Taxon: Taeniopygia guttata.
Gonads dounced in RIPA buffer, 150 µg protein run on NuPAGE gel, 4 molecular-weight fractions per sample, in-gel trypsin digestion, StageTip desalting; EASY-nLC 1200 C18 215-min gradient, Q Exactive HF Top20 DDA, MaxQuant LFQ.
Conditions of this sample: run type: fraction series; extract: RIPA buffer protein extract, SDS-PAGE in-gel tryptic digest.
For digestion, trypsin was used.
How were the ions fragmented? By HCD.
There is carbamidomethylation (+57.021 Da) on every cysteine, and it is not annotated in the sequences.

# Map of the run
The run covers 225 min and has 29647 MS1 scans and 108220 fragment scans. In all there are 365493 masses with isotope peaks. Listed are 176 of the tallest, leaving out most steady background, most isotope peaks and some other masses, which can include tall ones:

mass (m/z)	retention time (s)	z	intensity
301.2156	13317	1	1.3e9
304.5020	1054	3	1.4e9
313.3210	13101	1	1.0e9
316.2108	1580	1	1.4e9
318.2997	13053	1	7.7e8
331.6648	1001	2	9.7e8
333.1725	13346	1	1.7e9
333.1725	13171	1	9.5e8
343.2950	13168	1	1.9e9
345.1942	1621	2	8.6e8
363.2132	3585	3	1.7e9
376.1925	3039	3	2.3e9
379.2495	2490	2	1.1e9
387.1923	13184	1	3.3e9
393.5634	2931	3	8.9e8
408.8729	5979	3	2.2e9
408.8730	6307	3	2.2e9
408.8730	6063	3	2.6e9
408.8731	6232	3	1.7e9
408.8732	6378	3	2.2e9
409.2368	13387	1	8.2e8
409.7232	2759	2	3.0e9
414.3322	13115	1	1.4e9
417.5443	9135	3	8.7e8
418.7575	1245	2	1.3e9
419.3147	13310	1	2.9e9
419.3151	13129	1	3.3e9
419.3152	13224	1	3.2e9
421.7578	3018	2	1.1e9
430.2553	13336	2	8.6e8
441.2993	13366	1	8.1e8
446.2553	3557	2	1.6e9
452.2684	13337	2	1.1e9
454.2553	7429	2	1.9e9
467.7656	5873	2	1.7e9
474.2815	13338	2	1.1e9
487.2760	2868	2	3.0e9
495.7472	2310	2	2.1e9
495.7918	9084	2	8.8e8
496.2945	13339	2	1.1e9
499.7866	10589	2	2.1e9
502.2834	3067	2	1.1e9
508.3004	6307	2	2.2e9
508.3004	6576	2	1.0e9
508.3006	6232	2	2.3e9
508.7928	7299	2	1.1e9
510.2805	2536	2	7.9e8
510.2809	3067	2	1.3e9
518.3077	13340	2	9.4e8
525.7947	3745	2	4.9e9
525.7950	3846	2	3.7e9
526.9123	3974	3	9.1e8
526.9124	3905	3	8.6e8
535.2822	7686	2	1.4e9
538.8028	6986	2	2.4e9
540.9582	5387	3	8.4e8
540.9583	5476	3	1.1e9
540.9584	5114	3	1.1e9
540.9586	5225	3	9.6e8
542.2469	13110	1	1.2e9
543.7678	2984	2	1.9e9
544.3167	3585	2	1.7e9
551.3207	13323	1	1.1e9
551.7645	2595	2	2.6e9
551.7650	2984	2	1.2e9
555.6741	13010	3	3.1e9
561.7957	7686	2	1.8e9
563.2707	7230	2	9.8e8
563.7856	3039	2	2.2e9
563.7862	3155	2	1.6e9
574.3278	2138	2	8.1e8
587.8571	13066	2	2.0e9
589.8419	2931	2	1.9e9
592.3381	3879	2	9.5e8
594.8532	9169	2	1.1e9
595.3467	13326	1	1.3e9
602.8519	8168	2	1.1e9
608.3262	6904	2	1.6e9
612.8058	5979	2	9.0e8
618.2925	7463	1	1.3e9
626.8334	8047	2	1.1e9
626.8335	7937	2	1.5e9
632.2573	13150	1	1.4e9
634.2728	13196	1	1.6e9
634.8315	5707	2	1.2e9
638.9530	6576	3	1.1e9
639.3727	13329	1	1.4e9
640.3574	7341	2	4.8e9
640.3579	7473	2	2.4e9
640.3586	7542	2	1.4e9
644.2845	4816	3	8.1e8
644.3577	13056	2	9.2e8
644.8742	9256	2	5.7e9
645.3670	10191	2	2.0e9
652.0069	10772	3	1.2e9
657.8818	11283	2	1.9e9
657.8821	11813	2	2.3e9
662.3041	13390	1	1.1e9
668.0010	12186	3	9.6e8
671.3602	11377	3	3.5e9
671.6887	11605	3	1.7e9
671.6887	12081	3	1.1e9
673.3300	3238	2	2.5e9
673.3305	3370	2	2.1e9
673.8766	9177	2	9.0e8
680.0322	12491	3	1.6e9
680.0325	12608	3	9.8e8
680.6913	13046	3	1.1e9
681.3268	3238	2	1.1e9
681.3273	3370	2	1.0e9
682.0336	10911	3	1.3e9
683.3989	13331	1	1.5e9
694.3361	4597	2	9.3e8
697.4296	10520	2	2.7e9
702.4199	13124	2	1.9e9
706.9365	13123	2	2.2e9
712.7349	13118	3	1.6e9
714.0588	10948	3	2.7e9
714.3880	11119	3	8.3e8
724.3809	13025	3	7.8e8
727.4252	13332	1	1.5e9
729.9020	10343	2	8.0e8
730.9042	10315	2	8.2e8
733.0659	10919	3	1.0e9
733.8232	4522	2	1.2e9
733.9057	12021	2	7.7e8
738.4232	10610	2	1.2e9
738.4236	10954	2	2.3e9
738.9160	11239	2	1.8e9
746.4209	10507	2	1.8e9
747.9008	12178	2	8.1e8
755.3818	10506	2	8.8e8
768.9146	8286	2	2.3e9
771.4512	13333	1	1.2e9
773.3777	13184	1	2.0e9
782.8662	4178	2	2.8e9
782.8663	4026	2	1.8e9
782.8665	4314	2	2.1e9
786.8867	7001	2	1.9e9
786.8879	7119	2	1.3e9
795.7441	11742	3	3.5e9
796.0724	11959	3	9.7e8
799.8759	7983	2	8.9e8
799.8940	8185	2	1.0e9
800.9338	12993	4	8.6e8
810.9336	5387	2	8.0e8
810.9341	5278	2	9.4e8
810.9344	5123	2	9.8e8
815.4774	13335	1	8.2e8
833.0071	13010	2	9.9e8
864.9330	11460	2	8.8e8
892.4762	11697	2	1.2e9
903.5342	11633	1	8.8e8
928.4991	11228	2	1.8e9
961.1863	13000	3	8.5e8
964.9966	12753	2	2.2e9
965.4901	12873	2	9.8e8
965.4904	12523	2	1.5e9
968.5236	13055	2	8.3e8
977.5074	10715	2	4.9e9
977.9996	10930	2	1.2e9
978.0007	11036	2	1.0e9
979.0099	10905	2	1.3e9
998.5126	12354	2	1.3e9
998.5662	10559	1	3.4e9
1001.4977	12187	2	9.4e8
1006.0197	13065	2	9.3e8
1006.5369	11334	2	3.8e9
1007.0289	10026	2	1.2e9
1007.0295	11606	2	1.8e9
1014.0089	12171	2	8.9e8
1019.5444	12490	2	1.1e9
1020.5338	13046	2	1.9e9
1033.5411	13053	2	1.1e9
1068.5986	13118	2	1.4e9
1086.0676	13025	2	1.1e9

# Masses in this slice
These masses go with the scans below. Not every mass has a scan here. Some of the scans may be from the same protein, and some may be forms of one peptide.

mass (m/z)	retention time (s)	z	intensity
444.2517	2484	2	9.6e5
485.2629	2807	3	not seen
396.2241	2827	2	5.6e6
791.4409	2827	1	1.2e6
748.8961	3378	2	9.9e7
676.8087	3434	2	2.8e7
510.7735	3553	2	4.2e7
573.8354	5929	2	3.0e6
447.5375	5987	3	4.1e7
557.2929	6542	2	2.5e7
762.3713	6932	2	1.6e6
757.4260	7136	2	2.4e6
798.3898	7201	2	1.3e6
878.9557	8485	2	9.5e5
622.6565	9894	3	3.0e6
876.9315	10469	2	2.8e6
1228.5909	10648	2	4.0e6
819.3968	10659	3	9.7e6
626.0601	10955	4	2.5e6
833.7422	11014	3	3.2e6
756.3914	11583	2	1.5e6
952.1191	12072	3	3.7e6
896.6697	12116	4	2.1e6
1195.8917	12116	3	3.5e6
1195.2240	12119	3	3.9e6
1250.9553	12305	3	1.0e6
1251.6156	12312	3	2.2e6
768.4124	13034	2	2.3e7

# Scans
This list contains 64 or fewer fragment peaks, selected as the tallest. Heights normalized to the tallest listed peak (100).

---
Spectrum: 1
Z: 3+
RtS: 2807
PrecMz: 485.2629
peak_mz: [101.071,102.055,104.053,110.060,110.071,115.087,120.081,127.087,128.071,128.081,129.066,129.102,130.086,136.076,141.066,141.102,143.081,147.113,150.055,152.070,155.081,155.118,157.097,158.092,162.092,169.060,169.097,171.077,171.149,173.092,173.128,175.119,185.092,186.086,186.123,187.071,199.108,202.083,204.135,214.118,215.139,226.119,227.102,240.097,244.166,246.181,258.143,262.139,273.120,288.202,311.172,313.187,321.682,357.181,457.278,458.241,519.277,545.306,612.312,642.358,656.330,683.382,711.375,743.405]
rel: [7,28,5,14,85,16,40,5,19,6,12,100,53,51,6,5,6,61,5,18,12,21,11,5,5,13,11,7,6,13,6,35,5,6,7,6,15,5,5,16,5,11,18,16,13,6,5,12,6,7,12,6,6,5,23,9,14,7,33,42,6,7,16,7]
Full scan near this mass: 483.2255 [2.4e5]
Peptide call: RAETPGVTPQELR [confident]
Source protein: Methylthioribose-1-phosphate isomerase (MRI1, A0A674HF58)
Peak assignments: immonium Q = 101.071, immonium E = 102.055, y1-NH3 = 158.092, y1 = 175.119, y2 = 288.202, y5++ = 321.682, b3 = 357.181, b4 = 458.241, b10++ = 519.277, y4 = 545.306, b6 = 612.312, y5 = 642.358, a7 = 683.382, b7 = 711.375, y6 = 743.405

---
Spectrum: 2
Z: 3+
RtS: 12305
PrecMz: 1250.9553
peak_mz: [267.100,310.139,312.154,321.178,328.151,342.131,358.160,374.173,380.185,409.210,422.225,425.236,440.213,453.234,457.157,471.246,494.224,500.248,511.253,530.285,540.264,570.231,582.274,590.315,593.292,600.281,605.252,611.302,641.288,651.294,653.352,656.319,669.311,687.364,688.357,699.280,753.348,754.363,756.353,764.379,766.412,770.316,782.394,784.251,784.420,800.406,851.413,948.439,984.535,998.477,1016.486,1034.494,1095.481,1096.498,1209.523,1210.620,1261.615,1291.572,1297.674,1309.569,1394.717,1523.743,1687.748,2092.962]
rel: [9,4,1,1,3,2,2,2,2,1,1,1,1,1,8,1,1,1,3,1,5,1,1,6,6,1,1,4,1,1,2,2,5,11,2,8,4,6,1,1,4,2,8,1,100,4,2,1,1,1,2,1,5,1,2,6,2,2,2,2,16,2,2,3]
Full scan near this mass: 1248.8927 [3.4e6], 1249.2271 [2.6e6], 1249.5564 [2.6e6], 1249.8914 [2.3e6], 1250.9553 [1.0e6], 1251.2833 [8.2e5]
Peptide call: EIDLESIFSLNPDLAPDEDIEPSPETVPPPATSSK at M+1 [fairly confident]
Source protein: Kinesin-like protein (KIF2A, A0A674GL44)
Peak assignments: internal PET-H2O = 310.139, y3 = 321.178, internal PET = 328.151, internal PDE = 342.131, b3 = 358.160, y4 = 422.225, internal LNPD = 440.213, b4-H2O = 453.234, internal PDED = 457.157, b4 = 471.246, b5-H2O = 582.274, y6 = 590.315, b5 = 600.281, internal PSPETV = 611.302, b6-H2O = 669.311, y7 = 687.364, internal PDEDIE = 699.280, y8-H2O = 766.412, b7-H2O = 782.394, y8 = 784.420, b7 = 800.406, y10 = 984.535, y19++ = 998.477, b9-H2O = 1016.486, b9 = 1034.494, y12 = 1210.620, b11 = 1261.615, y13 = 1297.674, y14 = 1394.717, y15 = 1523.743, y20 = 2092.962

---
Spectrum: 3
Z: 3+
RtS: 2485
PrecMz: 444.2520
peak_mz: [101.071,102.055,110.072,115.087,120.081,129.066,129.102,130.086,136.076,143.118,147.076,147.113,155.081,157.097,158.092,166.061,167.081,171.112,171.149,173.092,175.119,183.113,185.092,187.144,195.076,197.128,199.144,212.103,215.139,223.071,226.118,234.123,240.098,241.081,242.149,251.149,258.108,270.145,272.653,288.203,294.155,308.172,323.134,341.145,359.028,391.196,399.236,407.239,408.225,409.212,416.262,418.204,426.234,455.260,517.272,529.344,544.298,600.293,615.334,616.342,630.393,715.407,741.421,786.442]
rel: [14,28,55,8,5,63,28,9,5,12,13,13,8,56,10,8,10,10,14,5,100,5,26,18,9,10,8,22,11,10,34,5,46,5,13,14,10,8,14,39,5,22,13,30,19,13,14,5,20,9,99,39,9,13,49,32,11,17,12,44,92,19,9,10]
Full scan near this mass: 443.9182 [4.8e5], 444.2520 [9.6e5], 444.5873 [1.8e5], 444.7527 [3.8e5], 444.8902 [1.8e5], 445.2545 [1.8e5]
Peptide call: LHGVHAVVVGADR at M+1 [confident]
Source protein: Methylthioribose-1-phosphate isomerase (MRI1, A0A674HF58)
Peak assignments: immonium H = 110.072, y1-NH3 = 158.092, y1 = 175.119, b2 = 251.149, b5++ = 272.653, internal HGV = 294.155, b3 = 308.172, b4 = 407.239, y4 = 418.204, y5 = 517.272, b5 = 544.298, b6 = 615.334, y6 = 616.342, y7 = 715.407, y8 = 786.442

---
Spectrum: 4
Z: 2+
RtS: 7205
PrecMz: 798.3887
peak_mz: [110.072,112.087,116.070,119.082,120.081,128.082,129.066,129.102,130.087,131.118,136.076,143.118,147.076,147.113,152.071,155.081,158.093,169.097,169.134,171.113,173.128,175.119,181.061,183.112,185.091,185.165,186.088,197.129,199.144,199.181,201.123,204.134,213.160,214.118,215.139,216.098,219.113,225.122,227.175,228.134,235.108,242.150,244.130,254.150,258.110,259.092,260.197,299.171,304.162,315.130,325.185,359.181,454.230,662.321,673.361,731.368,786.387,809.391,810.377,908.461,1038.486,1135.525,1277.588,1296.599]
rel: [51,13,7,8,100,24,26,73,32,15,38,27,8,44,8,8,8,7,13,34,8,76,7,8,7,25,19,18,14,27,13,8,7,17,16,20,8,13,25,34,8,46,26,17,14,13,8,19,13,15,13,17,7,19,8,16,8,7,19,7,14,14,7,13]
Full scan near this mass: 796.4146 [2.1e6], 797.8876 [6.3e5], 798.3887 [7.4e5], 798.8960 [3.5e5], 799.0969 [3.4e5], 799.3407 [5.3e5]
Peptide call: GLFAASDVCGQLAER at M+2 [doubtful]
Source protein: Methylthioribose-1-phosphate isomerase (MRI1, A0A674HF58), if the peptide is right
Peak assignments: immonium R-NH3 = 112.087, immonium F = 120.081, a2 = 143.118, y1-NH3 = 158.093, b2 = 171.113, y1 = 175.119, internal GQL = 299.171, y2 = 304.162, b7 = 662.321, y6 = 673.361

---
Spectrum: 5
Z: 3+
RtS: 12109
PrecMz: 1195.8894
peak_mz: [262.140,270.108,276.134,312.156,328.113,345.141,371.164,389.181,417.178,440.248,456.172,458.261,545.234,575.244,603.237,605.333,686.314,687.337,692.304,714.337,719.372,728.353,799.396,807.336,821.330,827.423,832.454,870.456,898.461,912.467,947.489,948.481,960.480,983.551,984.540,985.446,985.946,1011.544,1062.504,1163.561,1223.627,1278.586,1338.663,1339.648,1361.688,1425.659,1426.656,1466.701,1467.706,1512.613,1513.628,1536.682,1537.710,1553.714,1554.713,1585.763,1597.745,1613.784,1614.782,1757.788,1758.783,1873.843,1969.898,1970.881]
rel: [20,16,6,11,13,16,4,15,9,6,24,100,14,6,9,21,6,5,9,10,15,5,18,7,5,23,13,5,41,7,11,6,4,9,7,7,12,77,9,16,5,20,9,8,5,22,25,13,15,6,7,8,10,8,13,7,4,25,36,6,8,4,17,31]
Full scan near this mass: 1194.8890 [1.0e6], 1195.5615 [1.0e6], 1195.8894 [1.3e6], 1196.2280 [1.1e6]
Peptide call: VLGFCHLALPDDQFPDGFQFDTDDLNFPVDK at M+3 [fairly confident]
Source protein: Sodium/potassium-transporting ATPase subunit alpha-1 (MAB21L3, A0A674GMX8)
Peak assignments: y2 = 262.140, internal PDG = 270.108, internal QF = 276.134, internal PVD = 312.156, internal PDD = 328.113, internal FPDG = 417.178, y4-H2O = 440.248, internal PDDQ = 456.172, y4 = 458.261, internal PDGFQ = 545.234, internal PDDQF = 603.237, y5 = 605.333, internal PDGFQF = 692.304, b6 = 714.337, y6 = 719.372, b7 = 827.423, y7 = 832.454, b8 = 898.461, y8 = 947.489, a9 = 983.551, y17++ = 985.446, y17++ 13C = 985.946, b9 = 1011.544, y9 = 1062.504, y10 = 1163.561, b11 = 1223.627, y11 = 1278.586, b12 = 1338.663, y12 = 1425.659, y25-NH3++ = 1426.656, b13 = 1466.701, b13 13C = 1467.706, y13-NH3 = 1536.682, y13 = 1553.714, b27-NH3++ = 1554.713, b14 = 1613.784, b14 13C = 1614.782, y15 = 1757.788, y15 13C = 1758.783, y17 = 1969.898

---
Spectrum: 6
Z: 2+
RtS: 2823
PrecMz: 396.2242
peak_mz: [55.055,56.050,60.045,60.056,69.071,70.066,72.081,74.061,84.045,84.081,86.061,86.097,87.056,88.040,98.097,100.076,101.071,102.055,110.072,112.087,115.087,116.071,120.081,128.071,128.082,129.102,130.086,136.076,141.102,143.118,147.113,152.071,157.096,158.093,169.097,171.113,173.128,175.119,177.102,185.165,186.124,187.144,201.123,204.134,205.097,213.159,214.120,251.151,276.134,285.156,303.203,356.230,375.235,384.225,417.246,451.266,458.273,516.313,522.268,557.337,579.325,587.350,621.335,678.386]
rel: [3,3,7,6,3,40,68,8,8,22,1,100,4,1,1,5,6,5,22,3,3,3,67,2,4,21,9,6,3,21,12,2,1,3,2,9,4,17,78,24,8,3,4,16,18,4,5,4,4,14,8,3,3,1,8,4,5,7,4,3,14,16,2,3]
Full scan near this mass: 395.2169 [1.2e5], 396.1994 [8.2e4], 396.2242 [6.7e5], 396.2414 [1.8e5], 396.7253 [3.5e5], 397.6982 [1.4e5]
Peptide call: GFAVNVGK [confident]
Source protein: Galectin (LOC100227202, H0YTY7)
Peak assignments: immonium V = 72.081, immonium K-NH3 = 84.081, immonium N = 87.056, immonium F = 120.081, y1-H2O = 129.102, y1-NH3 = 130.086, internal AV-CO = 143.118, y1 = 147.113, internal VG = 157.096, internal AV = 171.113, a2 = 177.102, y2-H2O = 186.124, y2 = 204.134, b2 = 205.097, internal VN = 214.120, b3 = 276.134, internal AVN = 285.156, y3 = 303.203, internal AVNV = 384.225, y4 = 417.246, y5 = 516.313, y6 = 587.350

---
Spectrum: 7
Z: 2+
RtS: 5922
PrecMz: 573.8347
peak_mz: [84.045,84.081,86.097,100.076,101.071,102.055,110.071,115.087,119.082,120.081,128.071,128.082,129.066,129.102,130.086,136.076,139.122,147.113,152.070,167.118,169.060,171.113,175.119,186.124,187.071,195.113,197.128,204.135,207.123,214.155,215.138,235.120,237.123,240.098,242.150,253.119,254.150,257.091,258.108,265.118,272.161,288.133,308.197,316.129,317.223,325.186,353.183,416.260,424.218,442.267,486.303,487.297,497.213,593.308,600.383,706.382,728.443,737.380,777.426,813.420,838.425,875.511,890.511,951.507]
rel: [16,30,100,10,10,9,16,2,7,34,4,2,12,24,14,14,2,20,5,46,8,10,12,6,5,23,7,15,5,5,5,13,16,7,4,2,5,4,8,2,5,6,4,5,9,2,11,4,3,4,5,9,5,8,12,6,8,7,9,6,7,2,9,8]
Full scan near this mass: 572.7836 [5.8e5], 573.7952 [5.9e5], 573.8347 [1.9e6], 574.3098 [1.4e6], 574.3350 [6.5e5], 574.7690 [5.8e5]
Peptide call: IGTFQLAVAAR [confident]
Source protein: Methylthioribose-1-phosphate isomerase (MRI1, A0A674HF58)
Peak assignments: immonium Q-NH3 = 84.045, immonium L/I = 86.097, immonium Q = 101.071, immonium F = 120.081, b2 = 171.113, y1 = 175.119, internal AVA = 242.150, b3-H2O = 254.150, b3 = 272.161, y4 = 416.260, y5 = 487.297, y6 = 600.383, y7 = 728.443, y8 = 875.511

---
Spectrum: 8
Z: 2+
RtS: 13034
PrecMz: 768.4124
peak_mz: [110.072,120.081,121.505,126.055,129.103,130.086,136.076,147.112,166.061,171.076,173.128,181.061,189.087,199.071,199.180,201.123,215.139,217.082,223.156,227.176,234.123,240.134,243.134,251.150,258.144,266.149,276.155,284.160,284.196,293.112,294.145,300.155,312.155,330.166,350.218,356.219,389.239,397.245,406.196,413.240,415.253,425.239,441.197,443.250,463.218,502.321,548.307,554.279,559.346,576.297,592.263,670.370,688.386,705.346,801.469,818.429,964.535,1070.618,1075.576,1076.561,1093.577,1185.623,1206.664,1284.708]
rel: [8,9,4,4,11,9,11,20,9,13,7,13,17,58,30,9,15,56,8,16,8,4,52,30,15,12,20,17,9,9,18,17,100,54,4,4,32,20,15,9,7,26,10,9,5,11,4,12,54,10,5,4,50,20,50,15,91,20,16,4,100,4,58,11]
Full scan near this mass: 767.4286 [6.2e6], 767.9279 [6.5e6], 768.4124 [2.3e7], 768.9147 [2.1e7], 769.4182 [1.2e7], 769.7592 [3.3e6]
Peptide call: ESIIEYIEGLLEK [confident]
Source protein: Methylthioribose-1-phosphate isomerase (MRI1, A0A674HF58)
Peak assignments: y1-H2O = 129.103, y1-NH3 = 130.086, immonium Y = 136.076, y1 = 147.112, internal SI-CO = 173.128, a2 = 189.087, b2-H2O = 199.071, internal II-CO = 199.180, internal SI = 201.123, internal IE-CO = 215.139, b2 = 217.082, internal II = 227.176, internal IE = 243.134, y2-H2O = 258.144, y2 = 276.155, internal GLL = 284.196, internal EY = 293.112, internal IEG = 300.155, b3-H2O = 312.155, b3 = 330.166, internal IIE = 356.219, y3 = 389.239, internal IEY = 406.196, internal IEGL = 413.240, a4 = 415.253, b4-H2O = 425.239, b4 = 443.250, internal YIEG = 463.218, y4 = 502.321, b5-H2O = 554.279, y5 = 559.346, y6-H2O = 670.370, y6 = 688.386, y7 = 801.469, y8 = 964.535, y9-H2O = 1075.576, y9 = 1093.577, y10 = 1206.664

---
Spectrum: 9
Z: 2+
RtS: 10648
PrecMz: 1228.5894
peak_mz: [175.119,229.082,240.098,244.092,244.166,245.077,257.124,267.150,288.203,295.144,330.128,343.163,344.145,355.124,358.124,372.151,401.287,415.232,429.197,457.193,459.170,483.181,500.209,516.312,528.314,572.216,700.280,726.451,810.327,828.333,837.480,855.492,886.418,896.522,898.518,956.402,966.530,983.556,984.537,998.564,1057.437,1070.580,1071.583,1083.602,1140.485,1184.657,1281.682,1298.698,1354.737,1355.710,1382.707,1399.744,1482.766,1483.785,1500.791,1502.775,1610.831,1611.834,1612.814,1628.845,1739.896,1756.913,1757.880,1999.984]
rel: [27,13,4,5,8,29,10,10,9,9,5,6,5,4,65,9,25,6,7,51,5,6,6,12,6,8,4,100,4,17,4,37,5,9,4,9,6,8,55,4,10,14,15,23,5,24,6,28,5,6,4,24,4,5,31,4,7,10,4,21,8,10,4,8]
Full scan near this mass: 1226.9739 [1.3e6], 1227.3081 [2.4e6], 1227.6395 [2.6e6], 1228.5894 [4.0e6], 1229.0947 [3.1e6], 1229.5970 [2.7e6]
Peptide call: (ac)-ADEVDQQQTTNTVEEPLDLIR [confident]
Source protein: U6 snRNA-associated Sm-like protein LSm3 (LSM3, B5FXE3)
Peak assignments: y1 = 175.119, b2 = 229.082, internal DQ = 244.092, internal DE = 245.077, internal QQ = 257.124, y2 = 288.203, a3 = 330.128, internal VDQ = 343.163, internal DEV = 344.145, b3 = 358.124, internal DQQ = 372.151, y3 = 401.287, a4 = 429.197, b4 = 457.193, internal DEVD = 459.170, internal DQQQ = 500.209, y4 = 516.312, b5 = 572.216, b6 = 700.280, y6 = 726.451, b7-H2O = 810.327, b7 = 828.333, y7-H2O = 837.480, y7 = 855.492, b8 = 956.402, y8-H2O = 966.530, y8 = 984.537, b9 = 1057.437, y9 = 1083.602, b10-H2O = 1140.485, y10 = 1184.657, y11-NH3 = 1281.682, y11 = 1298.698, y12-NH3 = 1382.707, y12 = 1399.744, y13-H2O = 1482.766, y13 = 1500.791, y14-H2O = 1610.831, y14-NH3 = 1611.834, y14 = 1628.845, y15-NH3 = 1739.896, y15 = 1756.913, y17 = 1999.984

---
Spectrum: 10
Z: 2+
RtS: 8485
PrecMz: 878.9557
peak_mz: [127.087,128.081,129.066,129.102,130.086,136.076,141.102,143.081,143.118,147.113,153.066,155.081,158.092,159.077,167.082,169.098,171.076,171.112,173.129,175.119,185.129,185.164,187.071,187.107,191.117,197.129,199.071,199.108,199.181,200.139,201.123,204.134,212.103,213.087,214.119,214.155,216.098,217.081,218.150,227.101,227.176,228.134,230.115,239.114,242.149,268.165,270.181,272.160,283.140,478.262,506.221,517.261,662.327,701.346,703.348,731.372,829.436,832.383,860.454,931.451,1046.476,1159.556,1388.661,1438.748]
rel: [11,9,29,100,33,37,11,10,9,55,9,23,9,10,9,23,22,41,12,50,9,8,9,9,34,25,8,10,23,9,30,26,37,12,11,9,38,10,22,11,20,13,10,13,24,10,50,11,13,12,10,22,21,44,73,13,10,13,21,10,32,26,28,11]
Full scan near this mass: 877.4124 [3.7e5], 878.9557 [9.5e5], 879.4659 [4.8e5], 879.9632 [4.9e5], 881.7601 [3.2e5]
Peptide call: GLVVTQLDVEPGECIK [fairly confident]
Source protein: Galectin (LOC100227202, H0YTY7)
Peak assignments: y1-H2O = 129.102, y1-NH3 = 130.086, a2 = 143.118, y1 = 147.113, b2 = 171.112, b3 = 270.181, y6 = 703.348, y7 = 832.383, y8 = 931.451, y9 = 1046.476, y10 = 1159.556, y12 = 1388.661

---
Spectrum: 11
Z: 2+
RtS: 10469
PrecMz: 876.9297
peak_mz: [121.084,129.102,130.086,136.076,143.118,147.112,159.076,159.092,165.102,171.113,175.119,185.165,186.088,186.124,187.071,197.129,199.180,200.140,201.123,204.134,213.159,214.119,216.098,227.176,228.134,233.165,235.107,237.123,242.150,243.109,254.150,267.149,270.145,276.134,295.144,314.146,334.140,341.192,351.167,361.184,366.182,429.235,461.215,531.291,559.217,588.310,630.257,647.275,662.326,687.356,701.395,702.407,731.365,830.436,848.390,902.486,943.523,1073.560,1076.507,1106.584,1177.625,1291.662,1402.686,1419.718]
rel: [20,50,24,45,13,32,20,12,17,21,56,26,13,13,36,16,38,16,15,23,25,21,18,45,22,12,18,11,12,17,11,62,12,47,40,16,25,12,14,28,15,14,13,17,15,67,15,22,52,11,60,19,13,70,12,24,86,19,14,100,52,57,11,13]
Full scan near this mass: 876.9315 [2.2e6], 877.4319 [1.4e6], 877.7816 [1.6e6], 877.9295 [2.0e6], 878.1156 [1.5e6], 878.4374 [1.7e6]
Peptide call: DAFQNAYLELGGLGER [confident]
Source protein: Sodium/potassium-transporting ATPase subunit alpha-1 (MAB21L3, A0A674GMX8)
Peak assignments: immonium Y = 136.076, internal LG-CO = 143.118, a2 = 159.076, internal LG = 171.113, y1 = 175.119, internal NA = 186.088, b2 = 187.071, internal LGG = 228.134, internal AY = 235.107, internal QN = 243.109, internal FQ = 276.134, internal QNA = 314.146, b3 = 334.140, y3 = 361.184, internal AFQN = 461.215, y5 = 531.291, b5-NH3 = 559.217, y6 = 588.310, b6-NH3 = 630.257, b6 = 647.275, y7 = 701.395, y8 = 830.436, y9 = 943.523, y10 = 1106.584, y11 = 1177.625, y12 = 1291.662, y13-NH3 = 1402.686, y13 = 1419.718

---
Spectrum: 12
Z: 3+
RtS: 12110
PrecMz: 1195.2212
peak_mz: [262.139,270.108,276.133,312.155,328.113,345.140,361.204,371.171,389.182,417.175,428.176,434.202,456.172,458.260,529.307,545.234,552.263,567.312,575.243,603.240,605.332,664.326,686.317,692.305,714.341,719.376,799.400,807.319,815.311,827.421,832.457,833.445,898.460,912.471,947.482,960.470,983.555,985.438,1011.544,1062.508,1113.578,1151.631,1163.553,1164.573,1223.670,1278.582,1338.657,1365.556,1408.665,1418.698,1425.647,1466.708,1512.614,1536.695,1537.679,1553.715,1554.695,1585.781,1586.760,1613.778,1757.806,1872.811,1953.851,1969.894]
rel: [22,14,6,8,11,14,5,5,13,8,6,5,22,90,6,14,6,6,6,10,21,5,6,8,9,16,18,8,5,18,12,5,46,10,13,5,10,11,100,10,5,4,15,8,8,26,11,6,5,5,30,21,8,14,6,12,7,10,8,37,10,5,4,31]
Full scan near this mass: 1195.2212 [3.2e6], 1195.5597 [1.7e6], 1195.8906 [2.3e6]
Peptide call: VLGFCHLALPDDQFPDGFQFDTDDLNFPVDK at M+1 [confident]
Source protein: Sodium/potassium-transporting ATPase subunit alpha-1 (MAB21L3, A0A674GMX8)
Peak assignments: y2 = 262.139, internal PDG = 270.108, internal QF = 276.133, internal PVD = 312.155, internal PDD = 328.113, y3 = 361.204, internal FPDG = 417.175, internal PDDQ = 456.172, y4 = 458.260, internal PDGFQ = 545.234, internal PDDQF = 603.240, y5 = 605.332, internal PDGFQF = 692.305, b6 = 714.341, y6 = 719.376, b7 = 827.421, y7 = 832.457, b8 = 898.460, y8 = 947.482, a9 = 983.555, y17++ = 985.438, b9 = 1011.544, y9 = 1062.508, y10 = 1163.553, y11 = 1278.582, b12 = 1338.657, y12 = 1425.647, b13 = 1466.708, y13-NH3 = 1536.695, y13 = 1553.715, b27-NH3++ = 1554.695, a14 = 1585.781, b14 = 1613.778, y15 = 1757.806, y16 = 1872.811, y17 = 1969.894

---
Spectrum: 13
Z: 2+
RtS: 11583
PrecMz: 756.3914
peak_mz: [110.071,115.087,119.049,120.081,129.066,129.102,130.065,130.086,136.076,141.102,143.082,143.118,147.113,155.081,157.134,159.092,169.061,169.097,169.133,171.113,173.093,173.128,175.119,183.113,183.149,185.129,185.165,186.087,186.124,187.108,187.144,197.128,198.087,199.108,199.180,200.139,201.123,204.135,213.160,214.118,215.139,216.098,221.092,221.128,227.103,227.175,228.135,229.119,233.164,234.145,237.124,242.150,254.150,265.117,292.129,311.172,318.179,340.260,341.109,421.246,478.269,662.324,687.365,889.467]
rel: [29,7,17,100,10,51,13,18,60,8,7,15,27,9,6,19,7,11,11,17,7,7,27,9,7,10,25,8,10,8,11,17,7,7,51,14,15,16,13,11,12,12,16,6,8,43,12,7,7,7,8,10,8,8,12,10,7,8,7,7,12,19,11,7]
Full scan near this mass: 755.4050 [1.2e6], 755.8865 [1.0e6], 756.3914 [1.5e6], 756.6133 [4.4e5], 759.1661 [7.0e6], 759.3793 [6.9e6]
Peptide call: unassigned

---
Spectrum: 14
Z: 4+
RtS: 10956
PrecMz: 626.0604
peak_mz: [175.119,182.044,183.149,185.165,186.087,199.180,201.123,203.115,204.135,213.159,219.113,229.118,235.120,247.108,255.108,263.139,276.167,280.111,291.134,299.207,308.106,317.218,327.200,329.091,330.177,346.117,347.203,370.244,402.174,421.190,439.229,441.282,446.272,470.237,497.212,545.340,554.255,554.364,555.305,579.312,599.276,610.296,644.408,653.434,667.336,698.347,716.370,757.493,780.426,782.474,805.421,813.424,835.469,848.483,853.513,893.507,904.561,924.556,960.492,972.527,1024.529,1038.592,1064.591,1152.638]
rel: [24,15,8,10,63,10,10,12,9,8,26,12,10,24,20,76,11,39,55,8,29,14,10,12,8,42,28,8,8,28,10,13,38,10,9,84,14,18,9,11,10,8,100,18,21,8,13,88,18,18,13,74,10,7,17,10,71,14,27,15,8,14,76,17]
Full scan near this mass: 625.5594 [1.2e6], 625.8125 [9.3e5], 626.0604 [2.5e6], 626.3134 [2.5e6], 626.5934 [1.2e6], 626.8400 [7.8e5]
Peptide call: DM(ox)TSEQLDDILLHHTEIVFAR at M+2 [tentative]
Source protein: Sodium/potassium-transporting ATPase subunit alpha-1 (MAB21L3, A0A674GMX8), if the peptide is right
Peak assignments: y1 = 175.119, y9++ = 555.305, y7 = 835.469, y8 = 972.527

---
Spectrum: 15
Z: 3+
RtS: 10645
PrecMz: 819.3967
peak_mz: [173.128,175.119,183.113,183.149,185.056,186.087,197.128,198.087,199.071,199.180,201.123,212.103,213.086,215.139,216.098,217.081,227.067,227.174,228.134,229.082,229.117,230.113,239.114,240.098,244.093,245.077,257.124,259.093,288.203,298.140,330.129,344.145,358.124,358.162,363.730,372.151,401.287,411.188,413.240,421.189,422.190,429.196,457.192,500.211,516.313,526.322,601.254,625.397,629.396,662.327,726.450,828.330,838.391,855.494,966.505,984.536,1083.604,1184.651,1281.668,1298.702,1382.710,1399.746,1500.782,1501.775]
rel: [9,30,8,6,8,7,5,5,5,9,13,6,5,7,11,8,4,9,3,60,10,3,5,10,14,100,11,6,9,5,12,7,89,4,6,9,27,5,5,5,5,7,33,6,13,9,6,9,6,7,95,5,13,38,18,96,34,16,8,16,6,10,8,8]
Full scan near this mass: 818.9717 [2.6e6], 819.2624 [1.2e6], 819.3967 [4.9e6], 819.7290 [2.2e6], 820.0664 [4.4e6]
Same neutral mass as scan 9, in a different charge state and at about the same time. Recurring here: scan 9's y6, y7, y8, y9, y10, y11, y12 and y13.
Peptide call: (ac)-ADEVDQQQTTNTVEEPLDLIR [confident]
Source protein: U6 snRNA-associated Sm-like protein LSm3 (LSM3, B5FXE3)
Peak assignments: internal TV-CO = 173.128, y1 = 175.119, internal TV-H2O = 183.113, internal TN-H2O = 198.087, internal LI-CO = 199.180, internal TV = 201.123, internal QT-H2O = 212.103, internal TN = 216.098, internal DE-CO = 217.081, internal DE-H2O = 227.067, internal LI = 227.174, b2 = 229.082, internal EV = 229.117, internal QT = 230.113, internal DQ = 244.093, internal DE = 245.077, internal QQ = 257.124, internal EE = 259.093, y2 = 288.203, a3 = 330.129, internal DEV = 344.145, b3 = 358.124, internal VEE = 358.162, y6++ = 363.730, internal DQQ = 372.151, y3 = 401.287, a4 = 429.196, b4 = 457.192, internal DQQQ = 500.211, y4 = 516.313, y5 = 629.396, y6 = 726.450, b7 = 828.330, y7 = 855.494, y8 = 984.536, y9 = 1083.604, y10 = 1184.651, y11-NH3 = 1281.668, y11 = 1298.702, y12-NH3 = 1382.710, y12 = 1399.746, y13 = 1500.782, y13 13C = 1501.775

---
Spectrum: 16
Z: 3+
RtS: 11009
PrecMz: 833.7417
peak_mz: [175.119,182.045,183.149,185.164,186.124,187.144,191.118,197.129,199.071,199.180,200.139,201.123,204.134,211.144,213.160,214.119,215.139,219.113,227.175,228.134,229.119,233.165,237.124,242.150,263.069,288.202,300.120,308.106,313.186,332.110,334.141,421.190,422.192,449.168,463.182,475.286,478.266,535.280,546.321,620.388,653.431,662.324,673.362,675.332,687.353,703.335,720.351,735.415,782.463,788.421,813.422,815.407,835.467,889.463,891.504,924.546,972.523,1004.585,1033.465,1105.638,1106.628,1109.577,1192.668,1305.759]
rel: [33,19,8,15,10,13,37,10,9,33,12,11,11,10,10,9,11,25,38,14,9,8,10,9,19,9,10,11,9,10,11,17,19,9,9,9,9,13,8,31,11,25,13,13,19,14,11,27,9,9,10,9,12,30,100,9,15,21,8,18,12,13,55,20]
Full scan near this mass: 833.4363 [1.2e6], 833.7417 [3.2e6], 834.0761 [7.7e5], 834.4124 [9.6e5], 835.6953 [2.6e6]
Peptide call: DM(ox)TSEQLDDILLHHTEIVFAR [fairly confident]
Source protein: Sodium/potassium-transporting ATPase subunit alpha-1 (MAB21L3, A0A674GMX8)
Peak assignments: y1 = 175.119, b2-CH4SO = 199.071, b2 = 263.069, b3-CH4SO = 300.120, y7 = 835.467, y8 = 972.523, y9 = 1109.577

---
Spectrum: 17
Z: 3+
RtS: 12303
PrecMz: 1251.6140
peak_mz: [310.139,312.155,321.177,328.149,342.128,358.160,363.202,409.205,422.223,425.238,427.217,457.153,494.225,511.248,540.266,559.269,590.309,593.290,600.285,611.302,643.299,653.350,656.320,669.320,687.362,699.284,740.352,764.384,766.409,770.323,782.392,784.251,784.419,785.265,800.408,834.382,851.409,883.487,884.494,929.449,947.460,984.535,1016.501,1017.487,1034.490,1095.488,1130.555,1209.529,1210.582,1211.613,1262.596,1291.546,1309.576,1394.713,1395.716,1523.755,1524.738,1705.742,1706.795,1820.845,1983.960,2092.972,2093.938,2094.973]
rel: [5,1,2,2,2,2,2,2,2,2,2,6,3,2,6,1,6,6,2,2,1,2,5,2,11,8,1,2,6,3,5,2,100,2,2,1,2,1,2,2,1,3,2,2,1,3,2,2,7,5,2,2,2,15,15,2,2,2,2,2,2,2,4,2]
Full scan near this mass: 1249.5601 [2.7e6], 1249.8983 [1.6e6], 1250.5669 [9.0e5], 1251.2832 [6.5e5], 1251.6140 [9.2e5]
Peptide call: EIDLESIFSLNPDLAPDEDIEPSPETVPPPATSSK at M+3 [leaning]; EIDLESIFSLN(deam)PDLAPDEDIEPSPETVPPPATSSK at M+2 [doubtful]
The extra dalton could be deamidation or an isotope peak.
Source protein: Kinesin-like protein (KIF2A, A0A674GL44)
Peak assignments for the first candidate: internal PET-H2O = 310.139, y3 = 321.177, internal PET = 328.149, internal PDE = 342.128, b3 = 358.160, internal PPPA = 363.202, y4 = 422.223, internal IEPS = 427.217, internal PDED = 457.153, y6 = 590.309, b5 = 600.285, internal PSPETV = 611.302, y7 = 687.362, internal PDEDIE = 699.284, y8-H2O = 766.409, b7-H2O = 782.392, y8 = 784.419, b7 = 800.408, y9 = 883.487, y9 13C = 884.494, b8-H2O = 929.449, b8 = 947.460, y10 = 984.535, b9-H2O = 1016.501, b9 = 1034.490, y22-NH3++ = 1130.555, y14 = 1394.713, y14 13C = 1395.716, y15 = 1523.755, y20 = 2092.972

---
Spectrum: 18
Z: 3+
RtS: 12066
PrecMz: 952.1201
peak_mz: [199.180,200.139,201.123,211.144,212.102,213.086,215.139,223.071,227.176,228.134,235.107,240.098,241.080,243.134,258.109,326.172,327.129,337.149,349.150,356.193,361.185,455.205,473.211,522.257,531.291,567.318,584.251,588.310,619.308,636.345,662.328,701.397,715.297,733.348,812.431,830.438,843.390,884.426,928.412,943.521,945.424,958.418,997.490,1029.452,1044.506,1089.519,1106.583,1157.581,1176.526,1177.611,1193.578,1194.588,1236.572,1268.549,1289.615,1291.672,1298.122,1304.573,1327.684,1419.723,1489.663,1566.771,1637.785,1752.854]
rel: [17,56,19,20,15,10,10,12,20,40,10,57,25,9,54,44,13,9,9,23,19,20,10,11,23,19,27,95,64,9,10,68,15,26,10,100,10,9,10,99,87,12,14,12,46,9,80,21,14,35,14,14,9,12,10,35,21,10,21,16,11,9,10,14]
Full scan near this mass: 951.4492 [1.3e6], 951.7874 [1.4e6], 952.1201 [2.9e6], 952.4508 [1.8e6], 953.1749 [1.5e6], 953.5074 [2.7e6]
Peptide call: EQPLDEEMKDAFQNAYLELGGLGER at M+2 [confident]
Source protein: Sodium/potassium-transporting ATPase subunit alpha-1 (MAB21L3, A0A674GMX8)
Peak assignments: internal PL = 211.144, internal LE-CO = 215.139, internal LGG = 228.134, internal AY = 235.107, b2-H2O = 240.098, b2-NH3 = 241.080, internal LE = 243.134, b2 = 258.109, internal PLD = 326.172, b3-H2O = 337.149, internal NAY = 349.150, y3 = 361.185, y5 = 531.291, y6 = 588.310, y7 = 701.397, internal PLDEEM = 715.297, y8-H2O = 812.431, y8 = 830.438, y9 = 943.521, y18-H2O++ = 997.490, y10 = 1106.583, y11 = 1177.611, b11-H2O = 1268.549, y23-NH3++ = 1289.615, y12 = 1291.672, y23++ = 1298.122, y13 = 1419.723, y16 = 1752.854

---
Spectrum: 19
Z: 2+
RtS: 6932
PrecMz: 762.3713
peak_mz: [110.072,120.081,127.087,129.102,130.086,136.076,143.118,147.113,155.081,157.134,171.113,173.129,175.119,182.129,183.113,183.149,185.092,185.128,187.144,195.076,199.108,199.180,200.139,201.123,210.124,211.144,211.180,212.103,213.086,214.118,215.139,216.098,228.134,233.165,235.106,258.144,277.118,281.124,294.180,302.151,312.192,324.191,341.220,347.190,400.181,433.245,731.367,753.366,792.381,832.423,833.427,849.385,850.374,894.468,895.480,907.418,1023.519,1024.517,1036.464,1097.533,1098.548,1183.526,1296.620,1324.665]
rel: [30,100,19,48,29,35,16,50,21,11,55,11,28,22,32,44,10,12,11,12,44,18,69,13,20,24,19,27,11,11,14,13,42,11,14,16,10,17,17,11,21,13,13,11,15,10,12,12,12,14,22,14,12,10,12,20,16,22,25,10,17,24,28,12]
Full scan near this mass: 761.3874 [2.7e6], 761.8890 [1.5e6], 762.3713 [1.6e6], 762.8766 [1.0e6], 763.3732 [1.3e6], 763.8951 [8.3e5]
Peptide call: QVLFEDACTLAEK [confident]
Source protein: Ras-related protein Rab-19 (RAB19, A0A674GCT2)
Peak assignments: immonium F = 120.081, y1-H2O = 129.102, y1-NH3 = 130.086, y1 = 147.113, a2 = 200.139, b2-H2O = 210.124, b2 = 228.134, y2-H2O = 258.144, b3-NH3 = 324.191, b3 = 341.220, y3 = 347.190, precursor-H2O++ = 753.366, y7 = 792.381, y8 = 907.418, y9 = 1036.464, y10 = 1183.526, y11 = 1296.620

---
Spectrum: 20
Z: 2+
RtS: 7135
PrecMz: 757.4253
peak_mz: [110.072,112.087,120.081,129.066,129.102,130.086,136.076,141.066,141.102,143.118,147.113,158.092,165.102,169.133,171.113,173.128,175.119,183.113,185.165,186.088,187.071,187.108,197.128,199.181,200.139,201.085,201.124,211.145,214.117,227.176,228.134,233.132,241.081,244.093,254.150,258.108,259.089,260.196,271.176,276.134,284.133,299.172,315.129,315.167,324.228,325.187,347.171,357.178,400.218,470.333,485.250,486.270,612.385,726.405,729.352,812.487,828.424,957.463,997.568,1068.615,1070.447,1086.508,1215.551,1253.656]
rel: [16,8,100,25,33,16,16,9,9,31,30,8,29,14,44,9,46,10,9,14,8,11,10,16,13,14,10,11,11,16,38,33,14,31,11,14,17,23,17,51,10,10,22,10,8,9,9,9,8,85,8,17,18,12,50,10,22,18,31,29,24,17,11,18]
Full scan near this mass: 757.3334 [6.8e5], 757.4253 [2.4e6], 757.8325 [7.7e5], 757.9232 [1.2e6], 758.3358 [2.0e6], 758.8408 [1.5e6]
Peptide call: AVFQAGQENVPILK [confident]
Source protein: Sodium/potassium-transporting ATPase subunit alpha-1 (MAB21L3, A0A674GMX8)
Peak assignments: immonium F = 120.081, y1-H2O = 129.102, y1-NH3 = 130.086, a2 = 143.118, y1 = 147.113, b2 = 171.113, y2 = 260.196, internal GQE = 315.129, internal PIL = 324.228, internal FQA = 347.171, y4 = 470.333, y7 = 812.487, y9 = 997.568

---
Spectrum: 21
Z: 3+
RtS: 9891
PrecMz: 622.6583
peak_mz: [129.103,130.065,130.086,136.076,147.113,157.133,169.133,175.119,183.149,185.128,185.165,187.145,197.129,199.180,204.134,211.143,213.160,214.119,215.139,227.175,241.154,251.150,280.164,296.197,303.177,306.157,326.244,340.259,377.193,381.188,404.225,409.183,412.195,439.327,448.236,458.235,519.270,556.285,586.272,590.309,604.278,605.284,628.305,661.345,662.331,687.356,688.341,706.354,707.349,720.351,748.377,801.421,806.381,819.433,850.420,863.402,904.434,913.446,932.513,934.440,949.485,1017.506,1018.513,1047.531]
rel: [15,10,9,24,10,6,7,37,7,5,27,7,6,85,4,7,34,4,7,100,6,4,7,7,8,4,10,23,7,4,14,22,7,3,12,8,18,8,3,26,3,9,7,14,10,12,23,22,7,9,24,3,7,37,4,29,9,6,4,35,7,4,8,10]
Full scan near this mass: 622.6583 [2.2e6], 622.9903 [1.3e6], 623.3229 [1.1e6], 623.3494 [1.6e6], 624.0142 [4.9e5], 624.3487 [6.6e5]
Peptide call: HDGVPVTLIADSAAAAAMR [confident]
Source protein: Methylthioribose-1-phosphate isomerase (MRI1, A0A674HF58)
Peak assignments: y1 = 175.119, internal AAA = 214.119, internal VPV = 296.197, y2 = 306.157, y3 = 377.193, a4 = 381.188, b4 = 409.183, y4 = 448.236, y5 = 519.270, y6 = 590.309, y7 = 661.345, b7-H2O = 688.341, b7 = 706.354, y8 = 748.377, b8-H2O = 801.421, b8 = 819.433, y9 = 863.402, b9 = 932.513, y10 = 934.440, y11 = 1047.531

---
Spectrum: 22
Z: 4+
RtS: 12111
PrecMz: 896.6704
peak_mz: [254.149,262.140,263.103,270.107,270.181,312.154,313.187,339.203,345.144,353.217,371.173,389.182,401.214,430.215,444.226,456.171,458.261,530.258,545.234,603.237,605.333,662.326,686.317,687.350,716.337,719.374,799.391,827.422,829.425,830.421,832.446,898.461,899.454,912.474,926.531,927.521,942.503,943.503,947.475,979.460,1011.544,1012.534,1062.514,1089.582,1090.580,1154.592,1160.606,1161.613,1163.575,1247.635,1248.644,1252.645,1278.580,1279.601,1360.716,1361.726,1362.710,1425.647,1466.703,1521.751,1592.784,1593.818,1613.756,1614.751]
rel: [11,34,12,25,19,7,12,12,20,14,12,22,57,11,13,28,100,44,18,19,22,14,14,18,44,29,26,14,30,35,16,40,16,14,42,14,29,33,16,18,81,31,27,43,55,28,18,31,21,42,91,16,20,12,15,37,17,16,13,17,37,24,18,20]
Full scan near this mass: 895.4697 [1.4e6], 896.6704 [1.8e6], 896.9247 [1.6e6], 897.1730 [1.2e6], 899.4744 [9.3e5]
Peptide call: VLGFCHLALPDDQFPDGFQFDTDDLNFPVDK at M+1 [confident]
Source protein: Sodium/potassium-transporting ATPase subunit alpha-1 (MAB21L3, A0A674GMX8)
Peak assignments: y2 = 262.140, internal PDG = 270.107, b3 = 270.181, internal PVD = 312.154, internal PDDQ = 456.171, y4 = 458.261, internal PDGFQ = 545.234, internal PDDQF = 603.237, y5 = 605.333, y6 = 719.374, b7 = 827.422, y7 = 832.446, b8 = 898.461, y8 = 947.475, b9 = 1011.544, y9 = 1062.514, b10-H2O = 1090.580, y10 = 1163.575, y11 = 1278.580, y12 = 1425.647, b13 = 1466.703, b14 = 1613.756, b14 13C = 1614.751

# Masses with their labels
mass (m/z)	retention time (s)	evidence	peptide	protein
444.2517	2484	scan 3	LHGVHAVVVGADR at M+1	MRI1
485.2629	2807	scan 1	RAETPGVTPQELR	MRI1
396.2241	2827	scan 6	GFAVNVGK	Galectin (H0YTY7)
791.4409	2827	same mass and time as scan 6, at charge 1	GFAVNVGK	Galectin (H0YTY7)
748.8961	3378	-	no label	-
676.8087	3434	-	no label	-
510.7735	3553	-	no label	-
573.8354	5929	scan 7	IGTFQLAVAAR	MRI1
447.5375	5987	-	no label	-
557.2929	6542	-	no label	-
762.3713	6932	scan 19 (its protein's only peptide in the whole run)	QVLFEDACTLAEK	RAB19 (rests on one peptide)
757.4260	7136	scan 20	AVFQAGQENVPILK	MAB21L3
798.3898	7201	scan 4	GLFAASDVCGQLAER at M+2 (only a guess)	MRI1, if the peptide is right
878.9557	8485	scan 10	GLVVTQLDVEPGECIK	Galectin (H0YTY7)
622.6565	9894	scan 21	HDGVPVTLIADSAAAAAMR	MRI1
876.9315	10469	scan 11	DAFQNAYLELGGLGER	MAB21L3
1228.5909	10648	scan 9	(ac)-ADEVDQQQTTNTVEEPLDLIR	LSM3
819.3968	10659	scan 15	(ac)-ADEVDQQQTTNTVEEPLDLIR	LSM3
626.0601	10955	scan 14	DM(ox)TSEQLDDILLHHTEIVFAR at M+2 (only a guess)	MAB21L3, if the peptide is right
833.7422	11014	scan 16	DM(ox)TSEQLDDILLHHTEIVFAR	MAB21L3
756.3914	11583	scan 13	no label	-
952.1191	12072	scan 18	EQPLDEEMKDAFQNAYLELGGLGER at M+2	MAB21L3
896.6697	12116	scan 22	VLGFCHLALPDDQFPDGFQFDTDDLNFPVDK at M+1	MAB21L3
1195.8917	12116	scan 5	VLGFCHLALPDDQFPDGFQFDTDDLNFPVDK at M+3	MAB21L3
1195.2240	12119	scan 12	VLGFCHLALPDDQFPDGFQFDTDDLNFPVDK at M+1	MAB21L3
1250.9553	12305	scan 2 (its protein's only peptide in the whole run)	EIDLESIFSLNPDLAPDEDIEPSPETVPPPATSSK at M+1	KIF2A (rests on one peptide)
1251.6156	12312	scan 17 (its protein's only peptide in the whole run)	EIDLESIFSLNPDLAPDEDIEPSPETVPPPATSSK at M+3 (uncertain)	KIF2A (rests on one peptide)
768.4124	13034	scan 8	ESIIEYIEGLLEK	MRI1

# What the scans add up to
- Scans 1, 3, 7, 8 and 21: 5 peptides of Methylthioribose-1-phosphate isomerase (MRI1, A0A674HF58). These scans cover residues 140-165, 247-278 and 289-299 of its 388 residues. Scan 4 may belong here too.
- Scans 5, 11, 12, 16, 18, 20 and 22: 5 peptides of Sodium/potassium-transporting ATPase subunit alpha-1 (MAB21L3, A0A674GMX8). These scans cover residues 735-748, 831-886 and 976-996 of its 1327 residues. Scan 14 may belong here too.
- Scans 6 and 10: 2 peptides of Galectin (LOC100227202, H0YTY7). These scans cover residues 4-19 and 30-37 of its 199 residues.